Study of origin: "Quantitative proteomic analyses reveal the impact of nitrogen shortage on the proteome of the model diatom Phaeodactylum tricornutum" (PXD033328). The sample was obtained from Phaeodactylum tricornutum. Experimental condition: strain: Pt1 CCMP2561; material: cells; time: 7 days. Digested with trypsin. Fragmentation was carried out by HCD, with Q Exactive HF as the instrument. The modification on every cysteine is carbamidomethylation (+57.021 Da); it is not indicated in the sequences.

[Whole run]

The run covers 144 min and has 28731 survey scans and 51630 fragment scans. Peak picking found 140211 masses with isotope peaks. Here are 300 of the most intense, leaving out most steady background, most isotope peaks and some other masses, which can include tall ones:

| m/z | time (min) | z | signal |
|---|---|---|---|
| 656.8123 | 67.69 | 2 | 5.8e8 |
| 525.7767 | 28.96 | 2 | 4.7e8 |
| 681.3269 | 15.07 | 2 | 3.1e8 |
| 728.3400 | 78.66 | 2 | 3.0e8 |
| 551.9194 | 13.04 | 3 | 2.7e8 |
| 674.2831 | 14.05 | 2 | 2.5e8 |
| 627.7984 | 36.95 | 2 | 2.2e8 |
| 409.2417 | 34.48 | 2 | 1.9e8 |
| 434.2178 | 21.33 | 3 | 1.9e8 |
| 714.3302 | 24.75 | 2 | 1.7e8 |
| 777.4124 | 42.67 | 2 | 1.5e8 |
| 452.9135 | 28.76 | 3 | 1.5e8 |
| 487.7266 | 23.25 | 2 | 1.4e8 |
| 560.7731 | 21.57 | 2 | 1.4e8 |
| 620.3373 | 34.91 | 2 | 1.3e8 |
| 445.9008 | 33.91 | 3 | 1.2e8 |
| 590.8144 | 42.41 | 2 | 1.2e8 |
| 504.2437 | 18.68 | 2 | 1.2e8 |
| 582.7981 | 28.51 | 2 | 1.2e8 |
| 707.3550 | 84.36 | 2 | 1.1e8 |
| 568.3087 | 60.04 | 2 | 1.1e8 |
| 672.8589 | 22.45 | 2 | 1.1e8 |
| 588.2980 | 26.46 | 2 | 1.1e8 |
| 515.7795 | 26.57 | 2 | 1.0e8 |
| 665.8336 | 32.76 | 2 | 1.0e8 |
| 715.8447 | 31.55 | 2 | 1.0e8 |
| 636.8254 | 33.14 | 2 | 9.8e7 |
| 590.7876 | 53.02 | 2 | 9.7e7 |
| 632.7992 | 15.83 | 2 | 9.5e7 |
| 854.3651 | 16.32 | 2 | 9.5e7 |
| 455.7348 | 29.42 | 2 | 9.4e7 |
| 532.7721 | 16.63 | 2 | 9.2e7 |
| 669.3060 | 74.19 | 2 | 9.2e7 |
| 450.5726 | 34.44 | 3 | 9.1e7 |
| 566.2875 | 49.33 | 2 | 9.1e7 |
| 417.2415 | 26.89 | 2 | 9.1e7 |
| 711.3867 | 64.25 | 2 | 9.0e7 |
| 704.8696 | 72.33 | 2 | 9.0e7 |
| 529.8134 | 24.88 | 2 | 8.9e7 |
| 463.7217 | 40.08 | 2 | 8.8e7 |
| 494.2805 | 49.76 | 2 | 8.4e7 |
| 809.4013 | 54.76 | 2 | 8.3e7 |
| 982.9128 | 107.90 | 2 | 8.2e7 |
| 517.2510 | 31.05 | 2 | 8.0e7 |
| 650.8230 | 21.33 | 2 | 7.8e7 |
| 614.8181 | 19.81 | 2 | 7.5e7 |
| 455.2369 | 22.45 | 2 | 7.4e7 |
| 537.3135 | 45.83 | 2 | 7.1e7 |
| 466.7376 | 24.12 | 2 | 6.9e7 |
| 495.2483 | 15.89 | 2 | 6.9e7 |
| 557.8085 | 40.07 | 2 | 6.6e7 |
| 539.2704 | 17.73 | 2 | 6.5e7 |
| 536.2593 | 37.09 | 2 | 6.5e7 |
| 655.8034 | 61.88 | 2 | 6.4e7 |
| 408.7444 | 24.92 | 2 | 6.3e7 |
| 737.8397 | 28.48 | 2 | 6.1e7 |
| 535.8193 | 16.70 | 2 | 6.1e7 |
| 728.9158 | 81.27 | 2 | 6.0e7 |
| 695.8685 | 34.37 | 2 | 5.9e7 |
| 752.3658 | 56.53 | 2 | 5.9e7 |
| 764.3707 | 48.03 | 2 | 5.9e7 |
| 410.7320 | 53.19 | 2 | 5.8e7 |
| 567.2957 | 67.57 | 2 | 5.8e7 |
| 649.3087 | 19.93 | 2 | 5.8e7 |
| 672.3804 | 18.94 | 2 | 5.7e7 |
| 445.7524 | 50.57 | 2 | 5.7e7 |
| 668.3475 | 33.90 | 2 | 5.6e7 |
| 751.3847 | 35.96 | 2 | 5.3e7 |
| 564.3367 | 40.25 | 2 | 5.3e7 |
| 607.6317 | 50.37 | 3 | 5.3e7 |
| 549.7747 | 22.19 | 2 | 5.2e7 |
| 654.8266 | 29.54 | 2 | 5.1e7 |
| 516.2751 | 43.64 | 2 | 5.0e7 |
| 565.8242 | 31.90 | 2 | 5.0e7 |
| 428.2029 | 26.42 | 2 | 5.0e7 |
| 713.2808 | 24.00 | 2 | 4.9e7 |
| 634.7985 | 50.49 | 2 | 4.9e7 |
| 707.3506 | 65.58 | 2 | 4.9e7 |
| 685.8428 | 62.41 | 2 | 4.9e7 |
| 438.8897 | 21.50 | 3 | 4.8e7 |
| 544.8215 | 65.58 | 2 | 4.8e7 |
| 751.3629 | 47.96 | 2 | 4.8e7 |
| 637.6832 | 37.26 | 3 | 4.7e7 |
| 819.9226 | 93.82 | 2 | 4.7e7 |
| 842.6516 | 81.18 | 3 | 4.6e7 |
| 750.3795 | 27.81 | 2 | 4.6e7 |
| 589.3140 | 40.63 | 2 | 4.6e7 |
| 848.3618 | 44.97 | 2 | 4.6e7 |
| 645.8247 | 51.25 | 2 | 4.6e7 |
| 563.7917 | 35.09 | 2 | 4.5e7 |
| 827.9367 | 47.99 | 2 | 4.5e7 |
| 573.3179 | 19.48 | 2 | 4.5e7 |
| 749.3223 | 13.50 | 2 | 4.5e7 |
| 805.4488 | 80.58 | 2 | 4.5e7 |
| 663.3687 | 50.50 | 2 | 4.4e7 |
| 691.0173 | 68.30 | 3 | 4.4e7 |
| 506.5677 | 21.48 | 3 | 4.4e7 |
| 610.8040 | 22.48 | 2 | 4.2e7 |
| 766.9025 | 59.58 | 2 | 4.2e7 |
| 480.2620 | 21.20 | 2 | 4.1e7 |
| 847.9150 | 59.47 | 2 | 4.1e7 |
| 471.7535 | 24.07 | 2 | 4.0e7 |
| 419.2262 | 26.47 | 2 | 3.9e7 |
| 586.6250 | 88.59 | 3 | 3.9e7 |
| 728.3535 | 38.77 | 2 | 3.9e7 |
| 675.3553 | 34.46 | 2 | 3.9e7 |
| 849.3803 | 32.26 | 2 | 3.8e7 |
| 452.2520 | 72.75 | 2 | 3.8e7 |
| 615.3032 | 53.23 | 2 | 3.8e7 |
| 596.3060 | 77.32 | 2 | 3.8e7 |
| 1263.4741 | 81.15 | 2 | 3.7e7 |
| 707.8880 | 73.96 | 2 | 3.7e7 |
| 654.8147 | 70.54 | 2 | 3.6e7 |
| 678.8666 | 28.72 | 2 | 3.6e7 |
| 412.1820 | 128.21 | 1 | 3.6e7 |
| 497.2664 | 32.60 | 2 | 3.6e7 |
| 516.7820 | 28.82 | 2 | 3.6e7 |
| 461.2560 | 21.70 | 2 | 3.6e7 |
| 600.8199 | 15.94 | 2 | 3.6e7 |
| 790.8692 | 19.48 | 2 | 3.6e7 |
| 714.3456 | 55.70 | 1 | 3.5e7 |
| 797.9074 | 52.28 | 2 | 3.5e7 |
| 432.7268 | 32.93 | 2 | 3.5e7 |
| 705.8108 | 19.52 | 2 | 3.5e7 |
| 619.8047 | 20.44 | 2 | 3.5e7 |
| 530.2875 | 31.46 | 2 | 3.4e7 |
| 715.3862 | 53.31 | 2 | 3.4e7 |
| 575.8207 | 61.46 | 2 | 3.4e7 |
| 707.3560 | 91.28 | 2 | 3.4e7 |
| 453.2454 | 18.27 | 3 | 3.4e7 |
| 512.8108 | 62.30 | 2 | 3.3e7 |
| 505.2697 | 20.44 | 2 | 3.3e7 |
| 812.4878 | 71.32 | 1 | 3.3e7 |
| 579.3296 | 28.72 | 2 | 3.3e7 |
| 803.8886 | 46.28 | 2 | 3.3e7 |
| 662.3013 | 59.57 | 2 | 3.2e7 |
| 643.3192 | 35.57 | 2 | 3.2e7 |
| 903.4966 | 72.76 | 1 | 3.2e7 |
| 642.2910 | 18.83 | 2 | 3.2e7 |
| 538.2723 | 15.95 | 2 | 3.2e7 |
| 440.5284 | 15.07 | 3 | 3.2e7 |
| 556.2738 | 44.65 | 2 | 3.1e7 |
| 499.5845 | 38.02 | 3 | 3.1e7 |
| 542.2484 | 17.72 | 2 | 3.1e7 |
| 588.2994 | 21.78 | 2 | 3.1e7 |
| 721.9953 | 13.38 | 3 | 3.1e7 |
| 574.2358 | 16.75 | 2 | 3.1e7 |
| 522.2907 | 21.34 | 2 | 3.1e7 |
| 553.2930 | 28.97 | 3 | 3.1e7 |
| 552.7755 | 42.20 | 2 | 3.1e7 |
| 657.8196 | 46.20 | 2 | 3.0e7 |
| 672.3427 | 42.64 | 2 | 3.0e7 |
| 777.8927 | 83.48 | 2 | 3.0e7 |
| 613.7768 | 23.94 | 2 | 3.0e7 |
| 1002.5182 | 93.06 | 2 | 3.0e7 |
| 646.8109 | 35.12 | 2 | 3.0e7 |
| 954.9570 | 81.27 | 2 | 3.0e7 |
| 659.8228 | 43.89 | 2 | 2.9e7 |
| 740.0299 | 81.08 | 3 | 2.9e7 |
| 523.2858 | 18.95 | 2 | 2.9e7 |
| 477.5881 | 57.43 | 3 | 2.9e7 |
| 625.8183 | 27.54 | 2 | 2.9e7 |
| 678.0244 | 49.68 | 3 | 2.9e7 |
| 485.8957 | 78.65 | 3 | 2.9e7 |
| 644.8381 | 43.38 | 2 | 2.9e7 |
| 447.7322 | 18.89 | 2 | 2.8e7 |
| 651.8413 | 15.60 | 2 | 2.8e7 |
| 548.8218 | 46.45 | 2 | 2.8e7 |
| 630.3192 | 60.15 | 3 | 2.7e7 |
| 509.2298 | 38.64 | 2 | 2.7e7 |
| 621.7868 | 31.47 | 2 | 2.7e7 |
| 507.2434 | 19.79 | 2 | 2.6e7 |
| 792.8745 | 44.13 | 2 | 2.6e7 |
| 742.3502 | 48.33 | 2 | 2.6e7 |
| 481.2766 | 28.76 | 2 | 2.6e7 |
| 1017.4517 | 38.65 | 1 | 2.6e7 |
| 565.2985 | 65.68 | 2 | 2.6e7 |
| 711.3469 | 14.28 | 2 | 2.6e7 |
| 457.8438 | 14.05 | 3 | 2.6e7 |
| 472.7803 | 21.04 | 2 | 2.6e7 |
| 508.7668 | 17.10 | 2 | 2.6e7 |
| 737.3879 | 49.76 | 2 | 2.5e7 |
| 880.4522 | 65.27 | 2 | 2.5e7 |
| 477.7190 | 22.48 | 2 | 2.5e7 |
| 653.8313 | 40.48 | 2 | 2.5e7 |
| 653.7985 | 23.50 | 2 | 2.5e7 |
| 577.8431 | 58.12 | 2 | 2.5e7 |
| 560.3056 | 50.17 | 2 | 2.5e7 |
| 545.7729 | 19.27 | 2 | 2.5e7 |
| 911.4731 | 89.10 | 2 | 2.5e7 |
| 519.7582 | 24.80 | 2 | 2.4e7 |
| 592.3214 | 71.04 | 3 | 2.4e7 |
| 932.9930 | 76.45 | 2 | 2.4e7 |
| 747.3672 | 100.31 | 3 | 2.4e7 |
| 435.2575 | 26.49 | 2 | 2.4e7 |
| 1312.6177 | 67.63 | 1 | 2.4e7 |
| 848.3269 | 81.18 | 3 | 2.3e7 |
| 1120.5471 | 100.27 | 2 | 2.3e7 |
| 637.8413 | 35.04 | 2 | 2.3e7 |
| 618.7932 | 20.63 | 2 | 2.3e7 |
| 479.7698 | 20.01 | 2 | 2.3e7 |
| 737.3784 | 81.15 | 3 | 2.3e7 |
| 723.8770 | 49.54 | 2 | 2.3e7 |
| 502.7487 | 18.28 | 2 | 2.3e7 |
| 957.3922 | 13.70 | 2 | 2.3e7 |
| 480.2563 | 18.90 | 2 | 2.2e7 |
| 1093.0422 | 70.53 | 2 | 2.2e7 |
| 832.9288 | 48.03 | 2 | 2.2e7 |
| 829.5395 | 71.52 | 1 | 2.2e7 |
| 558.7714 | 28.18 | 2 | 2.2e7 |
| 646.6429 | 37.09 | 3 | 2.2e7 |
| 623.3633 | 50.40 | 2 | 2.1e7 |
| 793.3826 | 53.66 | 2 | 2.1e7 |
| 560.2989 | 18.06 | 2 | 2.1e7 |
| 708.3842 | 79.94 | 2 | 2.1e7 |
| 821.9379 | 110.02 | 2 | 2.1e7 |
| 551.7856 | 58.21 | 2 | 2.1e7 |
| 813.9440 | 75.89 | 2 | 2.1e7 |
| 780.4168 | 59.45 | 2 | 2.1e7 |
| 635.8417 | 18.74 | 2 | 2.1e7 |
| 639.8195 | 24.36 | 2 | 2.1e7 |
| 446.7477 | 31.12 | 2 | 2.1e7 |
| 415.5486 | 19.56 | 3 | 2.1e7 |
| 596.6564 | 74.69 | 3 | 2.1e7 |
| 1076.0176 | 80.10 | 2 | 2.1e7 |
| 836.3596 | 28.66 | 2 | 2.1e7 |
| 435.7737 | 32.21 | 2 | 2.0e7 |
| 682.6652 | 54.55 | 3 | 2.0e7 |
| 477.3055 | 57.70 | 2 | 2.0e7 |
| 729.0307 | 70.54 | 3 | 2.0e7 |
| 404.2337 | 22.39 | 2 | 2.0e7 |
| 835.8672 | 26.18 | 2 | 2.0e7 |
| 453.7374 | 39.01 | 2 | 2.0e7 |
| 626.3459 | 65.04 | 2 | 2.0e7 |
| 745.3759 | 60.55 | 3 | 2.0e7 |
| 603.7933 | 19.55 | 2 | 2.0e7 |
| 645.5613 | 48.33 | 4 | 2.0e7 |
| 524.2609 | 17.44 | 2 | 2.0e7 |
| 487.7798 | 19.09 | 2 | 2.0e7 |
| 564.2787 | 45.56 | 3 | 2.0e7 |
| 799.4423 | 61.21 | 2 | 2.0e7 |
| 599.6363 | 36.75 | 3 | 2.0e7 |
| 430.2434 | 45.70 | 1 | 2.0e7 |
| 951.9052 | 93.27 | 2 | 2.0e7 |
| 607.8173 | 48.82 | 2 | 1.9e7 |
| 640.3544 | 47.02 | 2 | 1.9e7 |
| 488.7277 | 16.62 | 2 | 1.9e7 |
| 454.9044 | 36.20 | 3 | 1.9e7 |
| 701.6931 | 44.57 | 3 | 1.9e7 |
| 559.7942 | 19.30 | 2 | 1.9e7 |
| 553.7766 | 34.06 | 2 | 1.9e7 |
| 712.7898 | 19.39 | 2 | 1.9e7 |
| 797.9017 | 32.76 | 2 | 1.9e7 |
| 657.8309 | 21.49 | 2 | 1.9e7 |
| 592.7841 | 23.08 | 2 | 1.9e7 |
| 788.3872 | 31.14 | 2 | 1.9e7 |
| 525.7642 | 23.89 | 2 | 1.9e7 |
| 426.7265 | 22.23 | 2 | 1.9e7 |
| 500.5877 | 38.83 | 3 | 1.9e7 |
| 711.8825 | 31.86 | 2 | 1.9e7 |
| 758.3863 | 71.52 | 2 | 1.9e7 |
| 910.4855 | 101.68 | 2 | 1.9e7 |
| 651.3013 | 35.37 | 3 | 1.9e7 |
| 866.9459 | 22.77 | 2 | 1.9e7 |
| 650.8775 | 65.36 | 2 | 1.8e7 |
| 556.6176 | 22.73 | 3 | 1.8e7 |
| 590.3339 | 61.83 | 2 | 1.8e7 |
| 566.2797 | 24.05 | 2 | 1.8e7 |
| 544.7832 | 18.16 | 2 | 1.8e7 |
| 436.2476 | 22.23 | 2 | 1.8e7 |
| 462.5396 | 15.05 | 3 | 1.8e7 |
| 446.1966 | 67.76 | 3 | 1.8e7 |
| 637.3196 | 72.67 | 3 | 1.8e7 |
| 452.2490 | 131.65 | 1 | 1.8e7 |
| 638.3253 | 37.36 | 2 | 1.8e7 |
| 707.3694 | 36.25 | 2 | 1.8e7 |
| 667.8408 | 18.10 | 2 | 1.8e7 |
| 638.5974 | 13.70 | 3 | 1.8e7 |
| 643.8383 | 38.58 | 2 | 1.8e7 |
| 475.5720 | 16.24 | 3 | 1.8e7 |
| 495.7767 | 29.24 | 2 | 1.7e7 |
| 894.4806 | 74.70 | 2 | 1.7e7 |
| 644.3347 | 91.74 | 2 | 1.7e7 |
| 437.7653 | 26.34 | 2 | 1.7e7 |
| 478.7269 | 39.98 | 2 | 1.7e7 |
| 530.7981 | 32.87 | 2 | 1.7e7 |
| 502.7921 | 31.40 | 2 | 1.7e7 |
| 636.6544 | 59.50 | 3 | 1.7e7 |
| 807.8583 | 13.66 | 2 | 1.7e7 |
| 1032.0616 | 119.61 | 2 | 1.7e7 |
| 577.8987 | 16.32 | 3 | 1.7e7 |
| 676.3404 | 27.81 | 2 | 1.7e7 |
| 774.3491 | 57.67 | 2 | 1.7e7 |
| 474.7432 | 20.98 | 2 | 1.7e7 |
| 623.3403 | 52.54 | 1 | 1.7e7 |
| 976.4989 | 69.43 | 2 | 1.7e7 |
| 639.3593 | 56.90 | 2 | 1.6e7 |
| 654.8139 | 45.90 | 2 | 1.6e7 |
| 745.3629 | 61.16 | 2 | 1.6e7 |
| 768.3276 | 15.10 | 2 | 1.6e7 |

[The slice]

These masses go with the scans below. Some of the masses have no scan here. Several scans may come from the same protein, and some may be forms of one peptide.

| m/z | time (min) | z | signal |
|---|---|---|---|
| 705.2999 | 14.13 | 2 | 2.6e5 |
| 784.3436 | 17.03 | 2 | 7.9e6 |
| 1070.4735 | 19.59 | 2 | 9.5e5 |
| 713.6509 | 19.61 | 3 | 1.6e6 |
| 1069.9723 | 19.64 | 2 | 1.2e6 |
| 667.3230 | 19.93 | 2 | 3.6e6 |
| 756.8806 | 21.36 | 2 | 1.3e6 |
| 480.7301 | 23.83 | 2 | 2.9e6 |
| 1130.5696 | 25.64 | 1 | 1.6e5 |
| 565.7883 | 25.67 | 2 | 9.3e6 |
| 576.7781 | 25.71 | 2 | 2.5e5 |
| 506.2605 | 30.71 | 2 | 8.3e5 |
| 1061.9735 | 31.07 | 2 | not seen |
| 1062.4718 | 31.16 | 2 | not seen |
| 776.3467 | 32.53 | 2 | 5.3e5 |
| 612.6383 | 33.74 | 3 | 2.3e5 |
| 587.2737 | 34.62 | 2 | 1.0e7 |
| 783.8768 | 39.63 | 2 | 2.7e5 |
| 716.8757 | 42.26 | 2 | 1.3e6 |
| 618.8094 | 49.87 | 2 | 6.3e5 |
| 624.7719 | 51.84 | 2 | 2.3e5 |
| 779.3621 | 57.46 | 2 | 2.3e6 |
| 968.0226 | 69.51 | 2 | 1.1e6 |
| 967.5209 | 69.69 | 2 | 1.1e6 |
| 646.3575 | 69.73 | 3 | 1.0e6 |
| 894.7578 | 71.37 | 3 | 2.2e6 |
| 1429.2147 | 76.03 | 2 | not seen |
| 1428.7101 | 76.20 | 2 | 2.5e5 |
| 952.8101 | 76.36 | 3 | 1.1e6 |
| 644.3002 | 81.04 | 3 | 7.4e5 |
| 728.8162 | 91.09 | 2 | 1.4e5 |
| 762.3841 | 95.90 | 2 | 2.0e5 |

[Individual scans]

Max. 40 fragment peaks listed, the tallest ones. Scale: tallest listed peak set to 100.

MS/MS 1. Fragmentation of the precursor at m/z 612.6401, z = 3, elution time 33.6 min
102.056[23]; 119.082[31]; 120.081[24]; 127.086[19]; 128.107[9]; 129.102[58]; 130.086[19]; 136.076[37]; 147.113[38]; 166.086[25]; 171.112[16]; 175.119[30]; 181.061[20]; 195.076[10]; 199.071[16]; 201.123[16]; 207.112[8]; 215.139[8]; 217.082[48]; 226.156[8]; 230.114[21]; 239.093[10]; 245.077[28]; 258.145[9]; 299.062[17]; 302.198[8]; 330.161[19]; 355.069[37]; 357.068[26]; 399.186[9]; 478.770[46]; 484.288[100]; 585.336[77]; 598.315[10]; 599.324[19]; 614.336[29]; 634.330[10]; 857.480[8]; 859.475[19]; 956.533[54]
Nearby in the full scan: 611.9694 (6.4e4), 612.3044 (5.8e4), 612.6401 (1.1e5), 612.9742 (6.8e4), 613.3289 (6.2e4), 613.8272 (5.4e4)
Peak annotations: imm. E = 102.056, imm. F = 120.081, y1 = 175.119, a2 = 217.082, b2 = 245.077, y8²⁺ = 478.770, y11²⁺ = 614.336, y5 = 634.330, y7 = 859.475, y8 = 956.533
Best hit: DESTSSSLAPPKPTNFR isolated at M+2
Confidence: high, 90%

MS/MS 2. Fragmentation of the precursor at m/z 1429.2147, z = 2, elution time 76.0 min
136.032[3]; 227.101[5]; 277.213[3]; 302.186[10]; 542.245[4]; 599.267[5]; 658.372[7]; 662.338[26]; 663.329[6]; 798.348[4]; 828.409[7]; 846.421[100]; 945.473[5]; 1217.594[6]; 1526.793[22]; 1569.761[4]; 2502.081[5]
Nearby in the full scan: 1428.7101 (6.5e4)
Peak annotations: internal PE = 227.101, internal PSPTSE = 599.267, y6 = 662.338, y8-H2O = 828.409, y8 = 846.421, y9 = 945.473, y12 = 1217.594, y15 = 1526.793
Best hit: ETPEGGTGSLSNSIPLVSNAVPSPTSETK isolated at M+1
Confidence: low, 60%

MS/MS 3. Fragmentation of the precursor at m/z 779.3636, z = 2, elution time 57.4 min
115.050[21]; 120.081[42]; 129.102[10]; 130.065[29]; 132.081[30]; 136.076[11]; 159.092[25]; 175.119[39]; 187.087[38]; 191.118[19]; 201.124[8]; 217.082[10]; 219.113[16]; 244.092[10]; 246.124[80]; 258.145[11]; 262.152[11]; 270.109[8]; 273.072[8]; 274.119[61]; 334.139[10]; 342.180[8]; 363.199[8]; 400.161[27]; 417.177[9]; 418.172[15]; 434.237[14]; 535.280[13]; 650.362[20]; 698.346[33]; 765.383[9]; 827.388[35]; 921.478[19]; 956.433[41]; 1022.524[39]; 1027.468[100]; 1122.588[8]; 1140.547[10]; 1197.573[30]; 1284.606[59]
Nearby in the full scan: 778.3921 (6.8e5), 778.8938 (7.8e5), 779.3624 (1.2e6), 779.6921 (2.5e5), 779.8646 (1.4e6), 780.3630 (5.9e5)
Peak annotations: imm. Y = 136.076, imm. W = 159.092, y1 = 175.119, a2 = 246.124, internal SGI = 258.145, y2 = 262.152, b2 = 274.119, y3 = 363.199, b4-H2O = 400.161, b4 = 418.172, y4 = 434.237, y5 = 535.280, y6 = 698.346, y7 = 827.388, y8 = 956.433, y9 = 1027.468, y10 = 1140.547, y11 = 1197.573, y12 = 1284.606
Best hit: SWSGIAEEYTATSR
Confidence: very high, 99%

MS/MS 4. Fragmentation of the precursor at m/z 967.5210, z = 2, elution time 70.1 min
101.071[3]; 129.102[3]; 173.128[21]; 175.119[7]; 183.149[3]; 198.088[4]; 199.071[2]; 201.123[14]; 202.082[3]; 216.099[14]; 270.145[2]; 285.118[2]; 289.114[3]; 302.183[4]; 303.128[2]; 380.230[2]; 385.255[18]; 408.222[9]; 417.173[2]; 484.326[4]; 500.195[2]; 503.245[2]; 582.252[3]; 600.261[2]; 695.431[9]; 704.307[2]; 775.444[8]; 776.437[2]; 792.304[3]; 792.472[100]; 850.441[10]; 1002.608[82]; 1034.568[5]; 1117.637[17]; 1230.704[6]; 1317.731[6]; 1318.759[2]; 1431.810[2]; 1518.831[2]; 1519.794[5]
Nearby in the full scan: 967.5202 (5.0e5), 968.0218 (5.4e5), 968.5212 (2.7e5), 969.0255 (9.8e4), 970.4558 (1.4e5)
Peak annotations: imm. Q = 101.071, a2 = 173.128, y1 = 175.119, internal SQ-H2O = 198.088, b2 = 201.123, internal SN = 202.082, internal SQ = 216.099, b3-H2O = 270.145, internal SQS-H2O = 285.118, internal SNS = 289.114, internal SQS = 303.128, y3 = 385.255, internal PPNV = 408.222, internal SQSN = 417.173, y4 = 484.326, b5 = 503.245, b6-NH3 = 600.261, y6 = 695.431, y7-NH3 = 775.444, y7 = 792.472, y9 = 1002.608, y10 = 1117.637, y11 = 1230.704, y12 = 1317.731, y13 = 1431.810, y14 = 1518.831
Best hit: SISQSNSLDPIPPNVPLR
Confidence: very high, 99%

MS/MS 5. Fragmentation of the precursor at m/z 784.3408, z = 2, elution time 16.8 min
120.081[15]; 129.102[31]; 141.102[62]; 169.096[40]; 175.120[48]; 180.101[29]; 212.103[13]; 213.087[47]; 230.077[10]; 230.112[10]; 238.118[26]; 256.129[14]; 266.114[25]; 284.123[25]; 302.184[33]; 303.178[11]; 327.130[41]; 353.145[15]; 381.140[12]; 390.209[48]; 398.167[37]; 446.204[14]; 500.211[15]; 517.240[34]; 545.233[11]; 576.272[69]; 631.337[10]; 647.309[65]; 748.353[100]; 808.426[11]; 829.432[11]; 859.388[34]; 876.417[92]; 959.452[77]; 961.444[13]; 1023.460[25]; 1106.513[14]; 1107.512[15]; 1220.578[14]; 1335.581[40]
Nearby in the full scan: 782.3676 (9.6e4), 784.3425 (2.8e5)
Peak annotations: imm. F = 120.081, a2 = 141.102, b2 = 169.096, y1 = 175.120, internal QT-H2O = 212.103, internal PD = 213.087, internal DN = 230.077, internal QT = 230.112, a3 = 256.129, b3-H2O = 266.114, b3 = 284.123, y3 = 303.178, internal PDN = 327.130, b4-NH3 = 381.140, y4 = 390.209, b4 = 398.167, a5 = 517.240, b5 = 545.233, y6 = 576.272, y7 = 647.309, y8 = 748.353, y9-NH3 = 859.388, y9 = 876.417, y10-CH4SO = 959.452, y10 = 1023.460
Best hit: APDNFM(ox)QTAGESGAR
Confidence: very high, 99%

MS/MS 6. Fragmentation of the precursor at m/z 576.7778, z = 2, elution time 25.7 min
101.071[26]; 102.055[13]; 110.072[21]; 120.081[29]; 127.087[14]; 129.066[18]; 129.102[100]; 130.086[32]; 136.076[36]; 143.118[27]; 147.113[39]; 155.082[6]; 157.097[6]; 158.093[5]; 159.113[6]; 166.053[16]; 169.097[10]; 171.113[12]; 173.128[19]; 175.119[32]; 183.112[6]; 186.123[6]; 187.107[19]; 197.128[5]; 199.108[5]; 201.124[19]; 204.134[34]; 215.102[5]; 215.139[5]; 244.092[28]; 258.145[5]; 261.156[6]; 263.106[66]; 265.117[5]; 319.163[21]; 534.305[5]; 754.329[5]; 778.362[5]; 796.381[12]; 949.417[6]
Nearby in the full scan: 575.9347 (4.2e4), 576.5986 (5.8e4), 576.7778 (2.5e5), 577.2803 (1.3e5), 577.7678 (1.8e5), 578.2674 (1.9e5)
Peak annotations: a2 = 101.071, b2 = 129.066, y1-H2O = 129.102, y1-NH3 = 130.086, y1 = 147.113, y2-H2O = 186.123, y2-NH3 = 187.107, y2 = 204.134, b3 = 244.092, y8-H2O = 778.362, y8 = 796.381, b10 = 949.417
Best hit: GADIGPTSIDGK with a sodium ion in place of a proton (+21.982 Da); the site is not settled
Confidence: low, 40%

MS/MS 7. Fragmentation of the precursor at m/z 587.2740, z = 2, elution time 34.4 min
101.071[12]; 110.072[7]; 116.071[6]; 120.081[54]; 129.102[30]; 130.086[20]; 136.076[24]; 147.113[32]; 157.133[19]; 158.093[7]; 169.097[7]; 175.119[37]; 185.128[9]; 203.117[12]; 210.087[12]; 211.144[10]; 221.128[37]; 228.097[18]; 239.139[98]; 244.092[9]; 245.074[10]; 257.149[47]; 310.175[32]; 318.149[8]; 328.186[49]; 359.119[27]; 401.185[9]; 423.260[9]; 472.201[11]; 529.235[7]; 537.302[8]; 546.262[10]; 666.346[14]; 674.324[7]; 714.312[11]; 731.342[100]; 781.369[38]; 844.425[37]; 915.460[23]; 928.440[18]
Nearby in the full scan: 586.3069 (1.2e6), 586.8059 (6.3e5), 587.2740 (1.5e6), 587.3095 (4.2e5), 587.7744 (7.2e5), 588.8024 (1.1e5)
Peak annotations: imm. F = 120.081, y1-H2O = 129.102, y1-NH3 = 130.086, imm. Y = 136.076, y1 = 147.113, b3-H2O = 228.097, y2 = 310.175, internal DEN = 359.119, y3 = 423.260, internal DENL = 472.201, y4 = 537.302, y5 = 666.346, y6 = 781.369, y7 = 928.440
Best hit: GSTFDENLYK
Confidence: very high, 99%

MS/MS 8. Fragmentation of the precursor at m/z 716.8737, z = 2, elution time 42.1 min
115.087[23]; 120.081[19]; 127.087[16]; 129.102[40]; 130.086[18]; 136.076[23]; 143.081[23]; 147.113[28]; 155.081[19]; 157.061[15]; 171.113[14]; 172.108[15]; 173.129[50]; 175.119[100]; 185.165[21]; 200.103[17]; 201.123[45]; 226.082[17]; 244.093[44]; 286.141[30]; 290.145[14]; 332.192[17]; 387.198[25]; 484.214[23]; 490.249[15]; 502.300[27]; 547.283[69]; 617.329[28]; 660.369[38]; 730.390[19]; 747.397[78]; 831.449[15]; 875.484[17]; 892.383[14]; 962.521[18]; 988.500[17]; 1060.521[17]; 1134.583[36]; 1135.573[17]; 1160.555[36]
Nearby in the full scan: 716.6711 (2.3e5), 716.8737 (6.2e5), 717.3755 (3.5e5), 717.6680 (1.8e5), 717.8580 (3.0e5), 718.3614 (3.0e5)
Peak annotations: y1 = 175.119, internal LGD = 286.141, y2 = 290.145, b8²⁺ = 387.198, y5 = 547.283, y6 = 660.369, y7 = 747.397, y8 = 875.484, y9 = 962.521, y10-NH3 = 1060.521, y11 = 1134.583
Best hit: (carb)-AALGDSKSLGSLDR
Confidence: low, 60%

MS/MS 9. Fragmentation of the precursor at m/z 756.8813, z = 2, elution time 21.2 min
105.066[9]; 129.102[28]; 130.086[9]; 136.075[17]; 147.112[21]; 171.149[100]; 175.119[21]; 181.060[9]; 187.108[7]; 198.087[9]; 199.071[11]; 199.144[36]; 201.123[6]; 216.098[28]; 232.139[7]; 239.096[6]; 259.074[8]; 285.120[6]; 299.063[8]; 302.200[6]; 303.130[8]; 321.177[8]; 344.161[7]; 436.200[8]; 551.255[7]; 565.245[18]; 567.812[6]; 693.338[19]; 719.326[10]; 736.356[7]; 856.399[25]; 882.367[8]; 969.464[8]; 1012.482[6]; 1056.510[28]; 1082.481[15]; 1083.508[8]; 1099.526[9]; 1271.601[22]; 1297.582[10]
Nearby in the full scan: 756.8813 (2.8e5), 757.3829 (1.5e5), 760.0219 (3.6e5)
Peak annotations: y1-H2O = 129.102, y1-NH3 = 130.086, imm. Y = 136.075, y1 = 147.112, a2 = 171.149, internal VS = 187.108, internal SQ-H2O = 198.087, b2 = 199.144, internal SL = 201.123, internal SQ = 216.098, internal SQS-H2O = 285.120, internal SQS = 303.130, y3 = 321.177, y4 = 436.200, y5 = 565.245, y6-NH3 = 719.326, y6 = 736.356, y8 = 1012.482, y9 = 1099.526, y11-NH3 = 1297.582
Best hit: VVSQSLYK(carb)EDSSK
Confidence: very low, 25%
Other contenders: (carb)-VVSQSLYKEDSSK [very low, 15%]

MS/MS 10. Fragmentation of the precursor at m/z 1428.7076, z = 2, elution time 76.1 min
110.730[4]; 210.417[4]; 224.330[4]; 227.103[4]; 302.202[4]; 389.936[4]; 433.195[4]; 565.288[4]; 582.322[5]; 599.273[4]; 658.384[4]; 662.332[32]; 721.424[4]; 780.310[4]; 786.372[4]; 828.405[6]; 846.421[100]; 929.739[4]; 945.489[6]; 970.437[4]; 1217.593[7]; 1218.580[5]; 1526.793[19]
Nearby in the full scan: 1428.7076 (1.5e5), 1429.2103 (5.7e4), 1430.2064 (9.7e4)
Peak annotations: internal PE = 227.103, y5 = 565.288, internal PLVSNA = 582.322, y6 = 662.332, y8-H2O = 828.405, y8 = 846.421, y9 = 945.489, y12 = 1217.593, y15 = 1526.793
Best hit: ETPEGGTGSLSNSIPLVSNAVPSPTSETK
Confidence: low, 60%

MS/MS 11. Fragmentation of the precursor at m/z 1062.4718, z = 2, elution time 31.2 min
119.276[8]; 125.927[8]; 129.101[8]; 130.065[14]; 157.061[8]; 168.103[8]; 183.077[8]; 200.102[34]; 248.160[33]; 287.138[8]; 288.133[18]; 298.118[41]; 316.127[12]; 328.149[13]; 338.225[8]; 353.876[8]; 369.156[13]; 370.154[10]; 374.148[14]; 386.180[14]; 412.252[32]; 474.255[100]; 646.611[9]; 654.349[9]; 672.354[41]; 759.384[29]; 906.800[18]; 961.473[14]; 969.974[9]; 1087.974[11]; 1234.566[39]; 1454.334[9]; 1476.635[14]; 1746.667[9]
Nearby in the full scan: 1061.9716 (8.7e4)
Peak annotations: y1-H2O = 129.101, internal AQ = 200.102, y2 = 248.160, a2 = 288.133, b2-H2O = 298.118, b2 = 316.127, internal TPE = 328.149, b3-H2O = 369.156, internal QMN = 374.148, internal WAQ = 386.180, y4 = 474.255, y6-H2O = 654.349, y6 = 672.354, y7 = 759.384, y9 = 961.473, y12 = 1234.566
Best hit: EWAQMNQGTDTTSPTPETK isolated at M+2
Confidence: moderate, 65%
Other contenders: EWAQMN(deam)QGTDTTSPTPETK isolated at M+1 [very low, 15%]; EWAQ(deam)MNQGTDTTSPTPETK isolated at M+1 [very low, 5%]

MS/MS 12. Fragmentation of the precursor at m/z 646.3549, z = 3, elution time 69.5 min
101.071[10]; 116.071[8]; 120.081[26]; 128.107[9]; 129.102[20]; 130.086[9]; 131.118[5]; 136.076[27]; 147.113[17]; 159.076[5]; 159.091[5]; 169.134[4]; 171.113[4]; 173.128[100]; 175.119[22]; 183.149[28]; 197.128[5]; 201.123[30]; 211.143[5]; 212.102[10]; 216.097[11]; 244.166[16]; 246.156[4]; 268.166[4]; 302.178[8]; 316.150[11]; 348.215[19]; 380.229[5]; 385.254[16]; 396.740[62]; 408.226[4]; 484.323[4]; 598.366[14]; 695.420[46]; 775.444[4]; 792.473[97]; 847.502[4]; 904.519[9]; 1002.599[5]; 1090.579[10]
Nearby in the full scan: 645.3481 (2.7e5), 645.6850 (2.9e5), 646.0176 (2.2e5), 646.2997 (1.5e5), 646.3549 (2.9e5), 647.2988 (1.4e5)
Peak annotations: imm. Q = 101.071, internal VP-CO = 169.134, a2 = 173.128, y1 = 175.119, internal PI-CO = 183.149, internal VP = 197.128, b2 = 201.123, internal PI = 211.143, internal PN = 212.102, internal SQ = 216.097, internal SLD = 316.150, y6²⁺ = 348.215, y3 = 385.254, y7²⁺ = 396.740, internal PPNV = 408.226, y4 = 484.323, y5 = 598.366, y6 = 695.420, y7-NH3 = 775.444, y7 = 792.473
Best hit: SISQSNSLDPIPPNVPLR isolated at M+3
Confidence: high, 90%

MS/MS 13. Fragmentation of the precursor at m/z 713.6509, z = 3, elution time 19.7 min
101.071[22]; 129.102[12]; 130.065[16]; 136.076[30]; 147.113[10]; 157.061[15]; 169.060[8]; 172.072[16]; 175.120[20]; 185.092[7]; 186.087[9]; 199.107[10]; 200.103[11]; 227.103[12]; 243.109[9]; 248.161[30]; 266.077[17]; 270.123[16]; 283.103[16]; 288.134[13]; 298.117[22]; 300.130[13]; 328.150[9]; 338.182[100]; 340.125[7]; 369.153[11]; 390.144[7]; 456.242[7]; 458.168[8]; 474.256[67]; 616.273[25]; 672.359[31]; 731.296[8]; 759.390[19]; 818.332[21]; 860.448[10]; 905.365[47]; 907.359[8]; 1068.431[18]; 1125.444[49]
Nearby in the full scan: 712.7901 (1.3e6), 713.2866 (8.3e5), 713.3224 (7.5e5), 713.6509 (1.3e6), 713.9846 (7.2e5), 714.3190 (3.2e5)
Peak annotations: imm. Q = 101.071, y1-H2O = 129.102, y1 = 147.113, y2 = 248.161, a2 = 288.134, b2-H2O = 298.117, internal NQG = 300.130, internal TPE = 328.150, b3-H2O = 369.153, internal QM(ox)N = 390.144, y4-H2O = 456.242, y4 = 474.256, y6 = 672.359, y7 = 759.390
Best hit: EWAQM(ox)NQGTDTTSPTPETK isolated at M+1
Confidence: high, 90%

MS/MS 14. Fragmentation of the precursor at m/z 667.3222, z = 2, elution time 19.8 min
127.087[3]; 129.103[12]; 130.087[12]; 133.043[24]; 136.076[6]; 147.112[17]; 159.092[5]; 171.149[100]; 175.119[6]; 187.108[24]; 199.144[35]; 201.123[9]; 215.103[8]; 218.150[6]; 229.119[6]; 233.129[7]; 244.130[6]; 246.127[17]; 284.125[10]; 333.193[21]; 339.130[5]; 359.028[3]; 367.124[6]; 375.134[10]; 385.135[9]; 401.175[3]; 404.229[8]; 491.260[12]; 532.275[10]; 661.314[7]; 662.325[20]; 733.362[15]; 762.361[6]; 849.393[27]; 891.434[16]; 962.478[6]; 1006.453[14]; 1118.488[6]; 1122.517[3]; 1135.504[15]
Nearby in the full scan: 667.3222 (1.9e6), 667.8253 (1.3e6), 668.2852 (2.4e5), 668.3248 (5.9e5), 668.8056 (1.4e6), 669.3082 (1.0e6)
Peak annotations: y1-H2O = 129.103, y1-NH3 = 130.087, y1 = 147.112, imm. W = 159.092, a2 = 171.149, b2 = 199.144, internal VE-CO = 201.123, internal VE = 229.119, y2 = 333.193, y3 = 404.229, y4 = 491.260, y6 = 662.325, y7 = 733.362, y9 = 891.434, y10 = 1006.453, y11 = 1135.504
Best hit: VVEDGTAGNSAWK
Confidence: very high, 99%

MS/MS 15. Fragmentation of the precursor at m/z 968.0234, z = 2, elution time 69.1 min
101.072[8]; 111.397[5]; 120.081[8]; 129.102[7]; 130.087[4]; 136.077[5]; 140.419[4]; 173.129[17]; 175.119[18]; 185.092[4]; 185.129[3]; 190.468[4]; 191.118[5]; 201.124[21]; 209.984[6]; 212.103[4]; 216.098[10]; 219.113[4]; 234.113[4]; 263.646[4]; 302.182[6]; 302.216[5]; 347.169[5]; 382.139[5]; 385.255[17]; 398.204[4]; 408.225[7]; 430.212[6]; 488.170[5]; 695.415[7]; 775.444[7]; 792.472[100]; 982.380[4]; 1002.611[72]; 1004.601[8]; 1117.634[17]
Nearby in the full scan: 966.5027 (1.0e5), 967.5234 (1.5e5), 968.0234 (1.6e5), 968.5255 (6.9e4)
Peak annotations: imm. Q = 101.072, a2 = 173.129, y1 = 175.119, b2 = 201.124, internal PN = 212.103, internal SQ = 216.098, y3 = 385.255, b4-H2O = 398.204, internal PPNV = 408.225, y6 = 695.415, y7-NH3 = 775.444, y7 = 792.472, y9 = 1002.611, y10 = 1117.634
Best hit: SISQSNSLDPIPPNVPLR isolated at M+1
Confidence: high, 90%

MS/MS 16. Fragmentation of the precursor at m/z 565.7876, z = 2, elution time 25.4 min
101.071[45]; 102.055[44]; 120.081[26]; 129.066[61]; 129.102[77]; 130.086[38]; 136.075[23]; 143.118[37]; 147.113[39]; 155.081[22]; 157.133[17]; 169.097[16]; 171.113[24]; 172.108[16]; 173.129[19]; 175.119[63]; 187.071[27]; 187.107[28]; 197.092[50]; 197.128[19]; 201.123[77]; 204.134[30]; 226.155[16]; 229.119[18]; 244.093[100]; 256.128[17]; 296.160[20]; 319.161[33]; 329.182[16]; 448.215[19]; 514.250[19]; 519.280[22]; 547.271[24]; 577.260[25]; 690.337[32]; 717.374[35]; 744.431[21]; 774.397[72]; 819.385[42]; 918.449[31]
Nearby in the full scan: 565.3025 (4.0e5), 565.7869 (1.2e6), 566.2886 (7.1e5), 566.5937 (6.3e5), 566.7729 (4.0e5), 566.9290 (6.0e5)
Peak annotations: a2 = 101.071, b2 = 129.066, y1-H2O = 129.102, y1-NH3 = 130.086, y1 = 147.113, y2-NH3 = 187.107, y2 = 204.134, b3 = 244.093, internal GPT = 256.128, y3 = 319.161, internal PTSID = 514.250, y5 = 519.280, y7 = 717.374, y8 = 774.397
Best hit: GADIGPTSIDGK
Confidence: very high, 99%

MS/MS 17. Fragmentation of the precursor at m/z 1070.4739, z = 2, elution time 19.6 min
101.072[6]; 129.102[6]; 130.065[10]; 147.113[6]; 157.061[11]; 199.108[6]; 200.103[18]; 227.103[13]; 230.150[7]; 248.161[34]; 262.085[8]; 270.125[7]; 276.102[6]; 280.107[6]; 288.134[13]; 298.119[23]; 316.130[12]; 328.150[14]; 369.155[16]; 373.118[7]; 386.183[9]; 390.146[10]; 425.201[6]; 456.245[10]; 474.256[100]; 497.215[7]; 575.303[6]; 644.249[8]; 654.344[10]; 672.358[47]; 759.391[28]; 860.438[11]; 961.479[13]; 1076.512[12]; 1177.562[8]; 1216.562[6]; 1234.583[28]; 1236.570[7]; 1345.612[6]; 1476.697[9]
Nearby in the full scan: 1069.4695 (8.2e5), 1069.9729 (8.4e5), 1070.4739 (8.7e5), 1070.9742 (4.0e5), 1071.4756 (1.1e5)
Peak annotations: imm. Q = 101.072, y1-H2O = 129.102, y1 = 147.113, internal PT = 199.108, internal AQ = 200.103, internal PE = 227.103, y2-H2O = 230.150, y2 = 248.161, internal M(ox)N = 262.085, internal QM(ox) = 276.102, a2 = 288.134, b2-H2O = 298.119, b2 = 316.130, internal TPE = 328.150, b3-H2O = 369.155, internal WAQ = 386.183, internal QM(ox)N = 390.146, internal PTPE = 425.201, y4-H2O = 456.245, y4 = 474.256, b4-H2O = 497.215, y5 = 575.303, b5-H2O = 644.249, y6-H2O = 654.344, y6 = 672.358, y7 = 759.391, y8 = 860.438, y9 = 961.479, y10 = 1076.512, y11 = 1177.562, y12-H2O = 1216.562, y12 = 1234.583, y13-NH3 = 1345.612, y14 = 1476.697
Best hit: EWAQM(ox)NQGTDTTSPTPETK isolated at M+2
Confidence: very high, 99%

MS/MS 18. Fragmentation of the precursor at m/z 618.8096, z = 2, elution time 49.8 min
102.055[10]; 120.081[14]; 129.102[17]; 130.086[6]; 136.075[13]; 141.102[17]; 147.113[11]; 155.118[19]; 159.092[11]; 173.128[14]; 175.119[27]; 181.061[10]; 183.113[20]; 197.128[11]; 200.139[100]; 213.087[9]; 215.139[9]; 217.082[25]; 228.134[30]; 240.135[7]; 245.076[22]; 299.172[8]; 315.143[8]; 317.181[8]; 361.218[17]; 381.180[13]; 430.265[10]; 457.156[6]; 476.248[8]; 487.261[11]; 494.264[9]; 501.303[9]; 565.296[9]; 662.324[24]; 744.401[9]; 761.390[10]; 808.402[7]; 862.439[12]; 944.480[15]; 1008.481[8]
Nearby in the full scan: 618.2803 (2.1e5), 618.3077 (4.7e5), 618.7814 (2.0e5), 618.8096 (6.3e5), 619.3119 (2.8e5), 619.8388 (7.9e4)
Peak annotations: imm. E = 102.055, y1-H2O = 129.102, y1-NH3 = 130.086, y1 = 147.113, imm. W = 159.092, a2 = 200.139, b2 = 228.134, b3 = 299.172, internal GWA = 315.143, y3-CH4SO = 317.181, y3 = 381.180, y4-CH4SO = 430.265, y4 = 494.264, y5-CH4SO = 501.303, y5 = 565.296, y7-CH4SO = 744.401, y7 = 808.402, y9-CH4SO = 944.480, y9 = 1008.481
Best hit: NIAEGWALM(ox)SK isolated at M+1
Confidence: very high, 99%

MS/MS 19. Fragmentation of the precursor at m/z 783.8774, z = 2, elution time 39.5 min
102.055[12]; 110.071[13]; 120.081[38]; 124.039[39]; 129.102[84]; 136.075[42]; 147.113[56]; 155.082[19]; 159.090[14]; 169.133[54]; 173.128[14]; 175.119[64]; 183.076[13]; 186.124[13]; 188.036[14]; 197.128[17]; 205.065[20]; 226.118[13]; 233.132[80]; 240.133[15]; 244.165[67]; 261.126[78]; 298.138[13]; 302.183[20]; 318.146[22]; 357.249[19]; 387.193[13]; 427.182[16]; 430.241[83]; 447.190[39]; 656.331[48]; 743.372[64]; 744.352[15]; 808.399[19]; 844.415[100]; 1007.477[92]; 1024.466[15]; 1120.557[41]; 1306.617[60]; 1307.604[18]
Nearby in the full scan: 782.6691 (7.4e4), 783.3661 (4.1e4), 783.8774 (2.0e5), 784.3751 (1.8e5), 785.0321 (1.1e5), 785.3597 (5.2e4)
Peak annotations: imm. E = 102.055, imm. Y = 136.075, y1 = 175.119, b2-CH4SO = 197.128, a2 = 233.132, b2 = 261.126, internal EPA = 298.138, b3 = 318.146, y4 = 430.241, b4 = 447.190, y6 = 656.331, y7 = 743.372, y8 = 844.415, y9 = 1007.477, y10 = 1120.557, y12 = 1306.617
Best hit: M(ox)LGELYTSPEPASR
Confidence: very high, 99%

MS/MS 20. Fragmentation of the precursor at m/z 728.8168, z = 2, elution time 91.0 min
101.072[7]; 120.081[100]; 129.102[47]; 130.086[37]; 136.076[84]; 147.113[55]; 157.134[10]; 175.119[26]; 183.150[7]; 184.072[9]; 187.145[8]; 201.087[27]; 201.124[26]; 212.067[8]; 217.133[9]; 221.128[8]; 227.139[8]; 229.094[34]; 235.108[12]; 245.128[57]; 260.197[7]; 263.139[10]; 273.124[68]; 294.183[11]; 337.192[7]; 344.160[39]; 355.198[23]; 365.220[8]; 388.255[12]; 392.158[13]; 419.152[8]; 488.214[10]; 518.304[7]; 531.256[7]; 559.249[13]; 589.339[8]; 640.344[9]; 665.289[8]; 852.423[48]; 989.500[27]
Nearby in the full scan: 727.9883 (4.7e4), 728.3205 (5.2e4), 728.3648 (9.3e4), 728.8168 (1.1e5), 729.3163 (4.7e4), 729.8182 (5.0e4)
Peak annotations: no ion series assigned
Best hit: none found

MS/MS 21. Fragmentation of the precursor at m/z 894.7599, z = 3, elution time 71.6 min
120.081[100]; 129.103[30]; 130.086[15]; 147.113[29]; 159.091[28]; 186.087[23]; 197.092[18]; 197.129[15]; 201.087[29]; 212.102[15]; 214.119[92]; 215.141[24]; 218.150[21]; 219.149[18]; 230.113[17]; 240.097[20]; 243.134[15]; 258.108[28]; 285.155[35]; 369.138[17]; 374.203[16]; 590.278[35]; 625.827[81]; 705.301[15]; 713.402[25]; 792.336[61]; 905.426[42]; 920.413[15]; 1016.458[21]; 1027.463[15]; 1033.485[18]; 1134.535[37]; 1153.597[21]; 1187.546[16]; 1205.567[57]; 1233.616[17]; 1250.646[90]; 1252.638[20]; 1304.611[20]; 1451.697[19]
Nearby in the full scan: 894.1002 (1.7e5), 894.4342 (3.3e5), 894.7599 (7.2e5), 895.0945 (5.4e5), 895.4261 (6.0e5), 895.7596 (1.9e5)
Peak annotations: y1-H2O = 129.103, y1-NH3 = 130.086, y1 = 147.113, imm. W = 159.091, a2 = 215.141, y2 = 218.150, b2 = 243.134, y12²⁺ = 625.827, y11 = 1153.597, y12-NH3 = 1233.616, y12 = 1250.646
Best hit: EIAESN(deam)DASWDVLPPNTQGPNNLAK isolated at M+1
Confidence: moderate, 80%
Other contenders: EIAESNDASWDVLPPNTQGPNNLAK isolated at M+2 [very low, 5%]

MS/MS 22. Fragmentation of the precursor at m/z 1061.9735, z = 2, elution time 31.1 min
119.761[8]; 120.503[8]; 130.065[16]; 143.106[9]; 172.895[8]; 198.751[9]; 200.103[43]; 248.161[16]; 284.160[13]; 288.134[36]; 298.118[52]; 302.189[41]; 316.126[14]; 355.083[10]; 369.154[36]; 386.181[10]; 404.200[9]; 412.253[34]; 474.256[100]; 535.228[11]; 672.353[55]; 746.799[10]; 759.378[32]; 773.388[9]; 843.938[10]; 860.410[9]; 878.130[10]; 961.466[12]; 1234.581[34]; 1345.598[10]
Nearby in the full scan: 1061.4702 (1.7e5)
Peak annotations: internal AQ = 200.103, y2 = 248.161, a2 = 288.134, b2-H2O = 298.118, b2 = 316.126, b3-H2O = 369.154, internal WAQ = 386.181, y4 = 474.256, y6 = 672.353, y7 = 759.378, y9 = 961.466, y12 = 1234.581, y13-NH3 = 1345.598
Best hit: EWAQMNQGTDTTSPTPETK isolated at M+1
Confidence: high, 85%

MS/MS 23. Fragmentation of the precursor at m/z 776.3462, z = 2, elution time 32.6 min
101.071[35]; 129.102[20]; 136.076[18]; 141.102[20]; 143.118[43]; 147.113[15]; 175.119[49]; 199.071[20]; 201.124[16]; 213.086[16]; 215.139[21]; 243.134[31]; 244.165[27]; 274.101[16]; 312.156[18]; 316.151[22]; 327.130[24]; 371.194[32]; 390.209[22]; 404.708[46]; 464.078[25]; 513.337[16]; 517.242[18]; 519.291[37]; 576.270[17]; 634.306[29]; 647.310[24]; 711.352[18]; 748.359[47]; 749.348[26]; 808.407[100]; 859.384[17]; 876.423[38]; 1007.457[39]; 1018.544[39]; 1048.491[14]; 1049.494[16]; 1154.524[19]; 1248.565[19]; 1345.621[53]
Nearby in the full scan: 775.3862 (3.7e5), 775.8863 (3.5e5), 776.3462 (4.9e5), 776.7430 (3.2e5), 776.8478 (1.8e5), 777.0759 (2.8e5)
Relative to scan 5, this peptide measures about 15.99 Da lighter. Recurring here: scan 5's y1, y4, y6, y7, y8 and y9. Moved by the same mass: that scan's y10 to 1007.457.
Peak annotations: imm. Q = 101.071, a2 = 141.102, y1 = 175.119, internal GES = 274.101, internal PDN = 327.130, y4 = 390.209, y6 = 576.270, y7 = 647.310, y8 = 748.359, y9-NH3 = 859.384, y9 = 876.423, y10 = 1007.457, y11 = 1154.524
Best hit: APDNFMQTAGESGAR
Confidence: very high, 99%

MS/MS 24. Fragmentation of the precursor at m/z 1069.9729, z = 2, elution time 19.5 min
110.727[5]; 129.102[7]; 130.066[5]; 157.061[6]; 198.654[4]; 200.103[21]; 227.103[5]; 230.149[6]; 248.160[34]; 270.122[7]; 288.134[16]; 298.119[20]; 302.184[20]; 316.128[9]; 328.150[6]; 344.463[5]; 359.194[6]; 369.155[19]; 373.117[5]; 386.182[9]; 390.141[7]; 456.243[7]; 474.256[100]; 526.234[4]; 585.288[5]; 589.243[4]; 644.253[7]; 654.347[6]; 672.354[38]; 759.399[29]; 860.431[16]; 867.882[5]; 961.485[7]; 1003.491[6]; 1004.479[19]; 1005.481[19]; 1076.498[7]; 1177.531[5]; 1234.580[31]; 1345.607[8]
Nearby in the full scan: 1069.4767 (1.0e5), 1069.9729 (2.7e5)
Peak annotations: y1-H2O = 129.102, internal AQ = 200.103, internal PE = 227.103, y2-H2O = 230.149, y2 = 248.160, a2 = 288.134, b2-H2O = 298.119, b2 = 316.128, internal TPE = 328.150, y3-H2O = 359.194, b3-H2O = 369.155, internal WAQ = 386.182, internal QM(ox)N = 390.141, y4-H2O = 456.243, y4 = 474.256, b5-H2O = 644.253, y6-H2O = 654.347, y6 = 672.354, y7 = 759.399, y8 = 860.431, y16-NH3²⁺ = 867.882, y9 = 961.485, y10 = 1076.498, y12 = 1234.580, y13-NH3 = 1345.607
Best hit: EWAQM(ox)NQGTDTTSPTPETK isolated at M+1
Confidence: very high, 98%

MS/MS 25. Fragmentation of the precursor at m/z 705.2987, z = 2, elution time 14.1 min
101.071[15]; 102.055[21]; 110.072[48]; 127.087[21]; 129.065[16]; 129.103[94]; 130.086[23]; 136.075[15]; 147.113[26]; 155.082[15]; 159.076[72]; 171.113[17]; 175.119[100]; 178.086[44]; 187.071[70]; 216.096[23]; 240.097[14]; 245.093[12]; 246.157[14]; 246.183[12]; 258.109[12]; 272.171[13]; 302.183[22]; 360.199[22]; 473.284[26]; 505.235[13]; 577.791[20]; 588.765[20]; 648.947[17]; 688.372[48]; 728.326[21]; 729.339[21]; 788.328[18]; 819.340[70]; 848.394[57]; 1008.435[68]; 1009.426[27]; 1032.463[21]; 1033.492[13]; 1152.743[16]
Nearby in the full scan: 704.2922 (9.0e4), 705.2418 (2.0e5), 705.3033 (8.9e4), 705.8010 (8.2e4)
Peak annotations: imm. Q = 101.071, a2 = 159.076, y1 = 175.119, b2 = 187.071, y2 = 246.157, y3 = 360.199, y4 = 473.284, y6 = 688.372, y7 = 848.394, y8 = 1008.435
Best hit: DASQCCSQLNAR
Confidence: very high, 99%

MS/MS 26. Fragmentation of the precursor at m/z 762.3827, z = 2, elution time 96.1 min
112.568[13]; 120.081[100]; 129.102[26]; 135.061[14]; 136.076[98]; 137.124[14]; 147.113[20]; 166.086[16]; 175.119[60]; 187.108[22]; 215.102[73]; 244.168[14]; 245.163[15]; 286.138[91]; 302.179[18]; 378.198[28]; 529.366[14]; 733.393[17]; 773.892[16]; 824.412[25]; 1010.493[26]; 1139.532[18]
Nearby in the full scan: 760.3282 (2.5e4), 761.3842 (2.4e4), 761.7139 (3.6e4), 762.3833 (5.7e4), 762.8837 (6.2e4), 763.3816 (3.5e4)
Peak annotations: imm. F = 120.081, y1-H2O = 129.102, y1 = 147.113, a2 = 187.108, b2 = 215.102, b3 = 286.138, y4 = 378.198, y8 = 824.412
Best hit: VDAVESVLDFASSGK
Confidence: high, 90%

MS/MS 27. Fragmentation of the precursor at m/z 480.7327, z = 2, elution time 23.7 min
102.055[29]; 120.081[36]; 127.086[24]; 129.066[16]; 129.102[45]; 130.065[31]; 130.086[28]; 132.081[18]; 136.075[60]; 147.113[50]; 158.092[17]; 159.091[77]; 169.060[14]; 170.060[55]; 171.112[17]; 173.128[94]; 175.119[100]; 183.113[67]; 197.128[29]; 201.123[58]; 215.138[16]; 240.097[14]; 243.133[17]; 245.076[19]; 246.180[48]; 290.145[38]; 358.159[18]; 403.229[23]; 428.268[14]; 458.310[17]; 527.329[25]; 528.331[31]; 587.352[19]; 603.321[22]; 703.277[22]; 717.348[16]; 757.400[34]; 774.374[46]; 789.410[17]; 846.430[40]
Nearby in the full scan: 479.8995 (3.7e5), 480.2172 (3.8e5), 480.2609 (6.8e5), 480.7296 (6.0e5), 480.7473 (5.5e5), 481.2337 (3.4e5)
Peak annotations: imm. E = 102.055, y1-NH3 = 158.092, imm. W = 159.091, y1 = 175.119, y2 = 290.145, internal ELD = 358.159, y3 = 403.229, y6 = 717.348, y7 = 774.374
Best hit: WGNAELDR
Confidence: high, 95%
Another precursor seems to contribute: LGSDELVAR (2+), giving b2 = 171.112, y4 = 458.310, y5 = 587.352, y7 = 789.410, y8 = 846.430

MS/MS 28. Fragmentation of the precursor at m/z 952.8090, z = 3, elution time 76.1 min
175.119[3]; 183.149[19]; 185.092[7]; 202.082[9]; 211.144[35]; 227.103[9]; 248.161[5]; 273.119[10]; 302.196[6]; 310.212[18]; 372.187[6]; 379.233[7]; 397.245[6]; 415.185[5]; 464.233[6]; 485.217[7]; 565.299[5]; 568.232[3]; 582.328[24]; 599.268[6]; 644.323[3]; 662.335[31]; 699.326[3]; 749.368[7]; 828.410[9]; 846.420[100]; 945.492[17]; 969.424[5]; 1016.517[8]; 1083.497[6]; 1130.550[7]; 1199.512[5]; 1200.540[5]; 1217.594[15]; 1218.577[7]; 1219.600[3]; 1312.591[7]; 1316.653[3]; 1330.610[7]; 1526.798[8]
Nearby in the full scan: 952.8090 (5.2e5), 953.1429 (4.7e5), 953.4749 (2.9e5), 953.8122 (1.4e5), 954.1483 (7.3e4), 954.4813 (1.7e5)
Peak annotations: internal IP-CO = 183.149, internal PS = 185.092, internal SN = 202.082, internal IP = 211.144, internal PE = 227.103, y2 = 248.161, internal SNA = 273.119, internal PLV = 310.212, internal VSNA = 372.187, internal PLVS = 397.245, y4 = 464.233, internal PSPTSE = 599.268, y6-H2O = 644.323, y6 = 662.335, y7 = 749.368, y8-H2O = 828.410, y8 = 846.420, y9 = 945.492, y10 = 1016.517, y11 = 1130.550, b13-H2O = 1199.512, y12 = 1217.594, b14-H2O = 1312.591, y13 = 1316.653, b14 = 1330.610, y15 = 1526.798
Best hit: ETPEGGTGSLSNSIPLVSNAVPSPTSETK
Confidence: high, 90%

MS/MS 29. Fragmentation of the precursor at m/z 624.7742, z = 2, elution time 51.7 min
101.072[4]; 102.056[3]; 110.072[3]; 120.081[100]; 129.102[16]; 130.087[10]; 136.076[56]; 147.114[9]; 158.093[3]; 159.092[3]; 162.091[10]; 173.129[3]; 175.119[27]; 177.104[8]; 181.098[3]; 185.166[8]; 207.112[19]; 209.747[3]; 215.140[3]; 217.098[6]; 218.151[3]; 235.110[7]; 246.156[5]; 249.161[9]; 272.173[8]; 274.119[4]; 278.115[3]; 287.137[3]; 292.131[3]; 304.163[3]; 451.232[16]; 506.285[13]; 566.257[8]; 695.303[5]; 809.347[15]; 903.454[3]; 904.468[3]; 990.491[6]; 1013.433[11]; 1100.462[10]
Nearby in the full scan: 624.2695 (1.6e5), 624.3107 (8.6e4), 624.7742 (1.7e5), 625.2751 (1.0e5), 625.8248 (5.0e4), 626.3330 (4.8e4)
Peak annotations: imm. E = 102.056, imm. F = 120.081, y1-NH3 = 158.093, y1 = 175.119, a2 = 207.112, b2-H2O = 217.098, b2 = 235.110, b3-H2O = 274.119, y2-NH3 = 287.137, b3 = 292.131, y2 = 304.163, y3 = 451.232, y4 = 566.257, y5 = 695.303, y6 = 809.347, y8 = 1013.433, y9 = 1100.462
Best hit: FSGFNEDFER isolated at M+1
Confidence: very high, 99%

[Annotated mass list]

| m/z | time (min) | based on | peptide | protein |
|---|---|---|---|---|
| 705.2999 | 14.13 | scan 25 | DASQCCSQLNAR | Exocyst subunit Exo70 family protein (B7G2Z1) |
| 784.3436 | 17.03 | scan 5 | APDNFM(ox)QTAGESGAR | Uncharacterized protein (B5Y3J3) |
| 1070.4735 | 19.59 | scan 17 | EWAQM(ox)NQGTDTTSPTPETK isolated at M+2 | Uncharacterized protein (B5Y3J3) |
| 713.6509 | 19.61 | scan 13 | EWAQM(ox)NQGTDTTSPTPETK isolated at M+1 | Uncharacterized protein (B5Y3J3) |
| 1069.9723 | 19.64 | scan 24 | EWAQM(ox)NQGTDTTSPTPETK isolated at M+1 | Uncharacterized protein (B5Y3J3) |
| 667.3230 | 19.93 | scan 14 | VVEDGTAGNSAWK | Uncharacterized protein (B5Y3J3) |
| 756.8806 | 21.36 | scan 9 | VVSQSLYK(carb)EDSSK (only a guess) | Uncharacterized protein (B5Y3J3), if the peptide is right |
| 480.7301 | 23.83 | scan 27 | WGNAELDR | Uncharacterized protein (B5Y3J3) |
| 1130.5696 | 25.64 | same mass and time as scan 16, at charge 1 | GADIGPTSIDGK | Uncharacterized protein (B5Y3J3) |
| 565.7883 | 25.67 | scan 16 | GADIGPTSIDGK | Uncharacterized protein (B5Y3J3) |
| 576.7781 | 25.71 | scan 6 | GADIGPTSIDGK with a sodium ion in place of a proton (+21.982 Da); the site is not settled (only a guess) | Uncharacterized protein (B5Y3J3), if the peptide is right |
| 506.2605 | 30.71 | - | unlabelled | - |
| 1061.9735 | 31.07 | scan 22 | EWAQMNQGTDTTSPTPETK isolated at M+1 | Uncharacterized protein (B5Y3J3) |
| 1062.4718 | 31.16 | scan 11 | EWAQMNQGTDTTSPTPETK isolated at M+2 (uncertain) | Uncharacterized protein (B5Y3J3) |
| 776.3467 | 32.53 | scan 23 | APDNFMQTAGESGAR | Uncharacterized protein (B5Y3J3) |
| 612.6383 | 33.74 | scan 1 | DESTSSSLAPPKPTNFR isolated at M+2 | Uncharacterized protein (B5Y3J3) |
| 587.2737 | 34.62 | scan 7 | GSTFDENLYK | Uncharacterized protein (B5Y3J3) |
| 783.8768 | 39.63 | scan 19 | M(ox)LGELYTSPEPASR | Exocyst subunit Exo70 family protein (B7G2Z1) |
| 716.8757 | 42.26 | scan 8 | (carb)-AALGDSKSLGSLDR (uncertain) | Uncharacterized protein (B5Y3J3), if the peptide is right |
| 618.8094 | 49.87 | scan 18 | NIAEGWALM(ox)SK isolated at M+1 | Uncharacterized protein (B5Y3J3) |
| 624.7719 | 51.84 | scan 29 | FSGFNEDFER isolated at M+1 | Exocyst subunit Exo70 family protein (B7G2Z1) |
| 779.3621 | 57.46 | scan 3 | SWSGIAEEYTATSR | Uncharacterized protein (B5Y3J3) |
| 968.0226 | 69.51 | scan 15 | SISQSNSLDPIPPNVPLR isolated at M+1 | Uncharacterized protein (B5Y3J3) |
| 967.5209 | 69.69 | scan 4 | SISQSNSLDPIPPNVPLR | Uncharacterized protein (B5Y3J3) |
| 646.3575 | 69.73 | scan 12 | SISQSNSLDPIPPNVPLR isolated at M+3 | Uncharacterized protein (B5Y3J3) |
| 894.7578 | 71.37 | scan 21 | EIAESN(deam)DASWDVLPPNTQGPNNLAK isolated at M+1 (uncertain) | Uncharacterized protein (B5Y3J3) |
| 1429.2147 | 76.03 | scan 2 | ETPEGGTGSLSNSIPLVSNAVPSPTSETK isolated at M+1 (uncertain) | Uncharacterized protein (B5Y3J3), if the peptide is right |
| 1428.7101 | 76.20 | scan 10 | ETPEGGTGSLSNSIPLVSNAVPSPTSETK (uncertain) | Uncharacterized protein (B5Y3J3), if the peptide is right |
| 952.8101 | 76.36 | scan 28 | ETPEGGTGSLSNSIPLVSNAVPSPTSETK | Uncharacterized protein (B5Y3J3) |
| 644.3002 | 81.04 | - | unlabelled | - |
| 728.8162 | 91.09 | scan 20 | unlabelled | - |
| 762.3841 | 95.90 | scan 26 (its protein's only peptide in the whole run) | VDAVESVLDFASSGK | Mg-protoporphyrin IX chelatase (B7FTA2) (rests on one peptide) |

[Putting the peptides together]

- Scans 1, 3, 4, 5, 7, 11, 12, 13, 14, 15, 16, 17, 18, 21, 22, 23, 24, 27 and 28: 12 peptides of Uncharacterized protein (PHATR_46709, B5Y3J3). These scans cover residues 424-431, 536-560, 606-623, 699-727, 731-769, 775-797, 820-838, 844-860 and 864-876 of its 948 residues. Scans 2, 6, 8, 9 and 10 may belong here too.
- Scans 19, 25 and 29: 3 peptides of Exocyst subunit Exo70 family protein (PHATRDRAFT_47327, B7G2Z1). These scans cover residues 28-39, 702-711 and 773-786 of its 786 residues.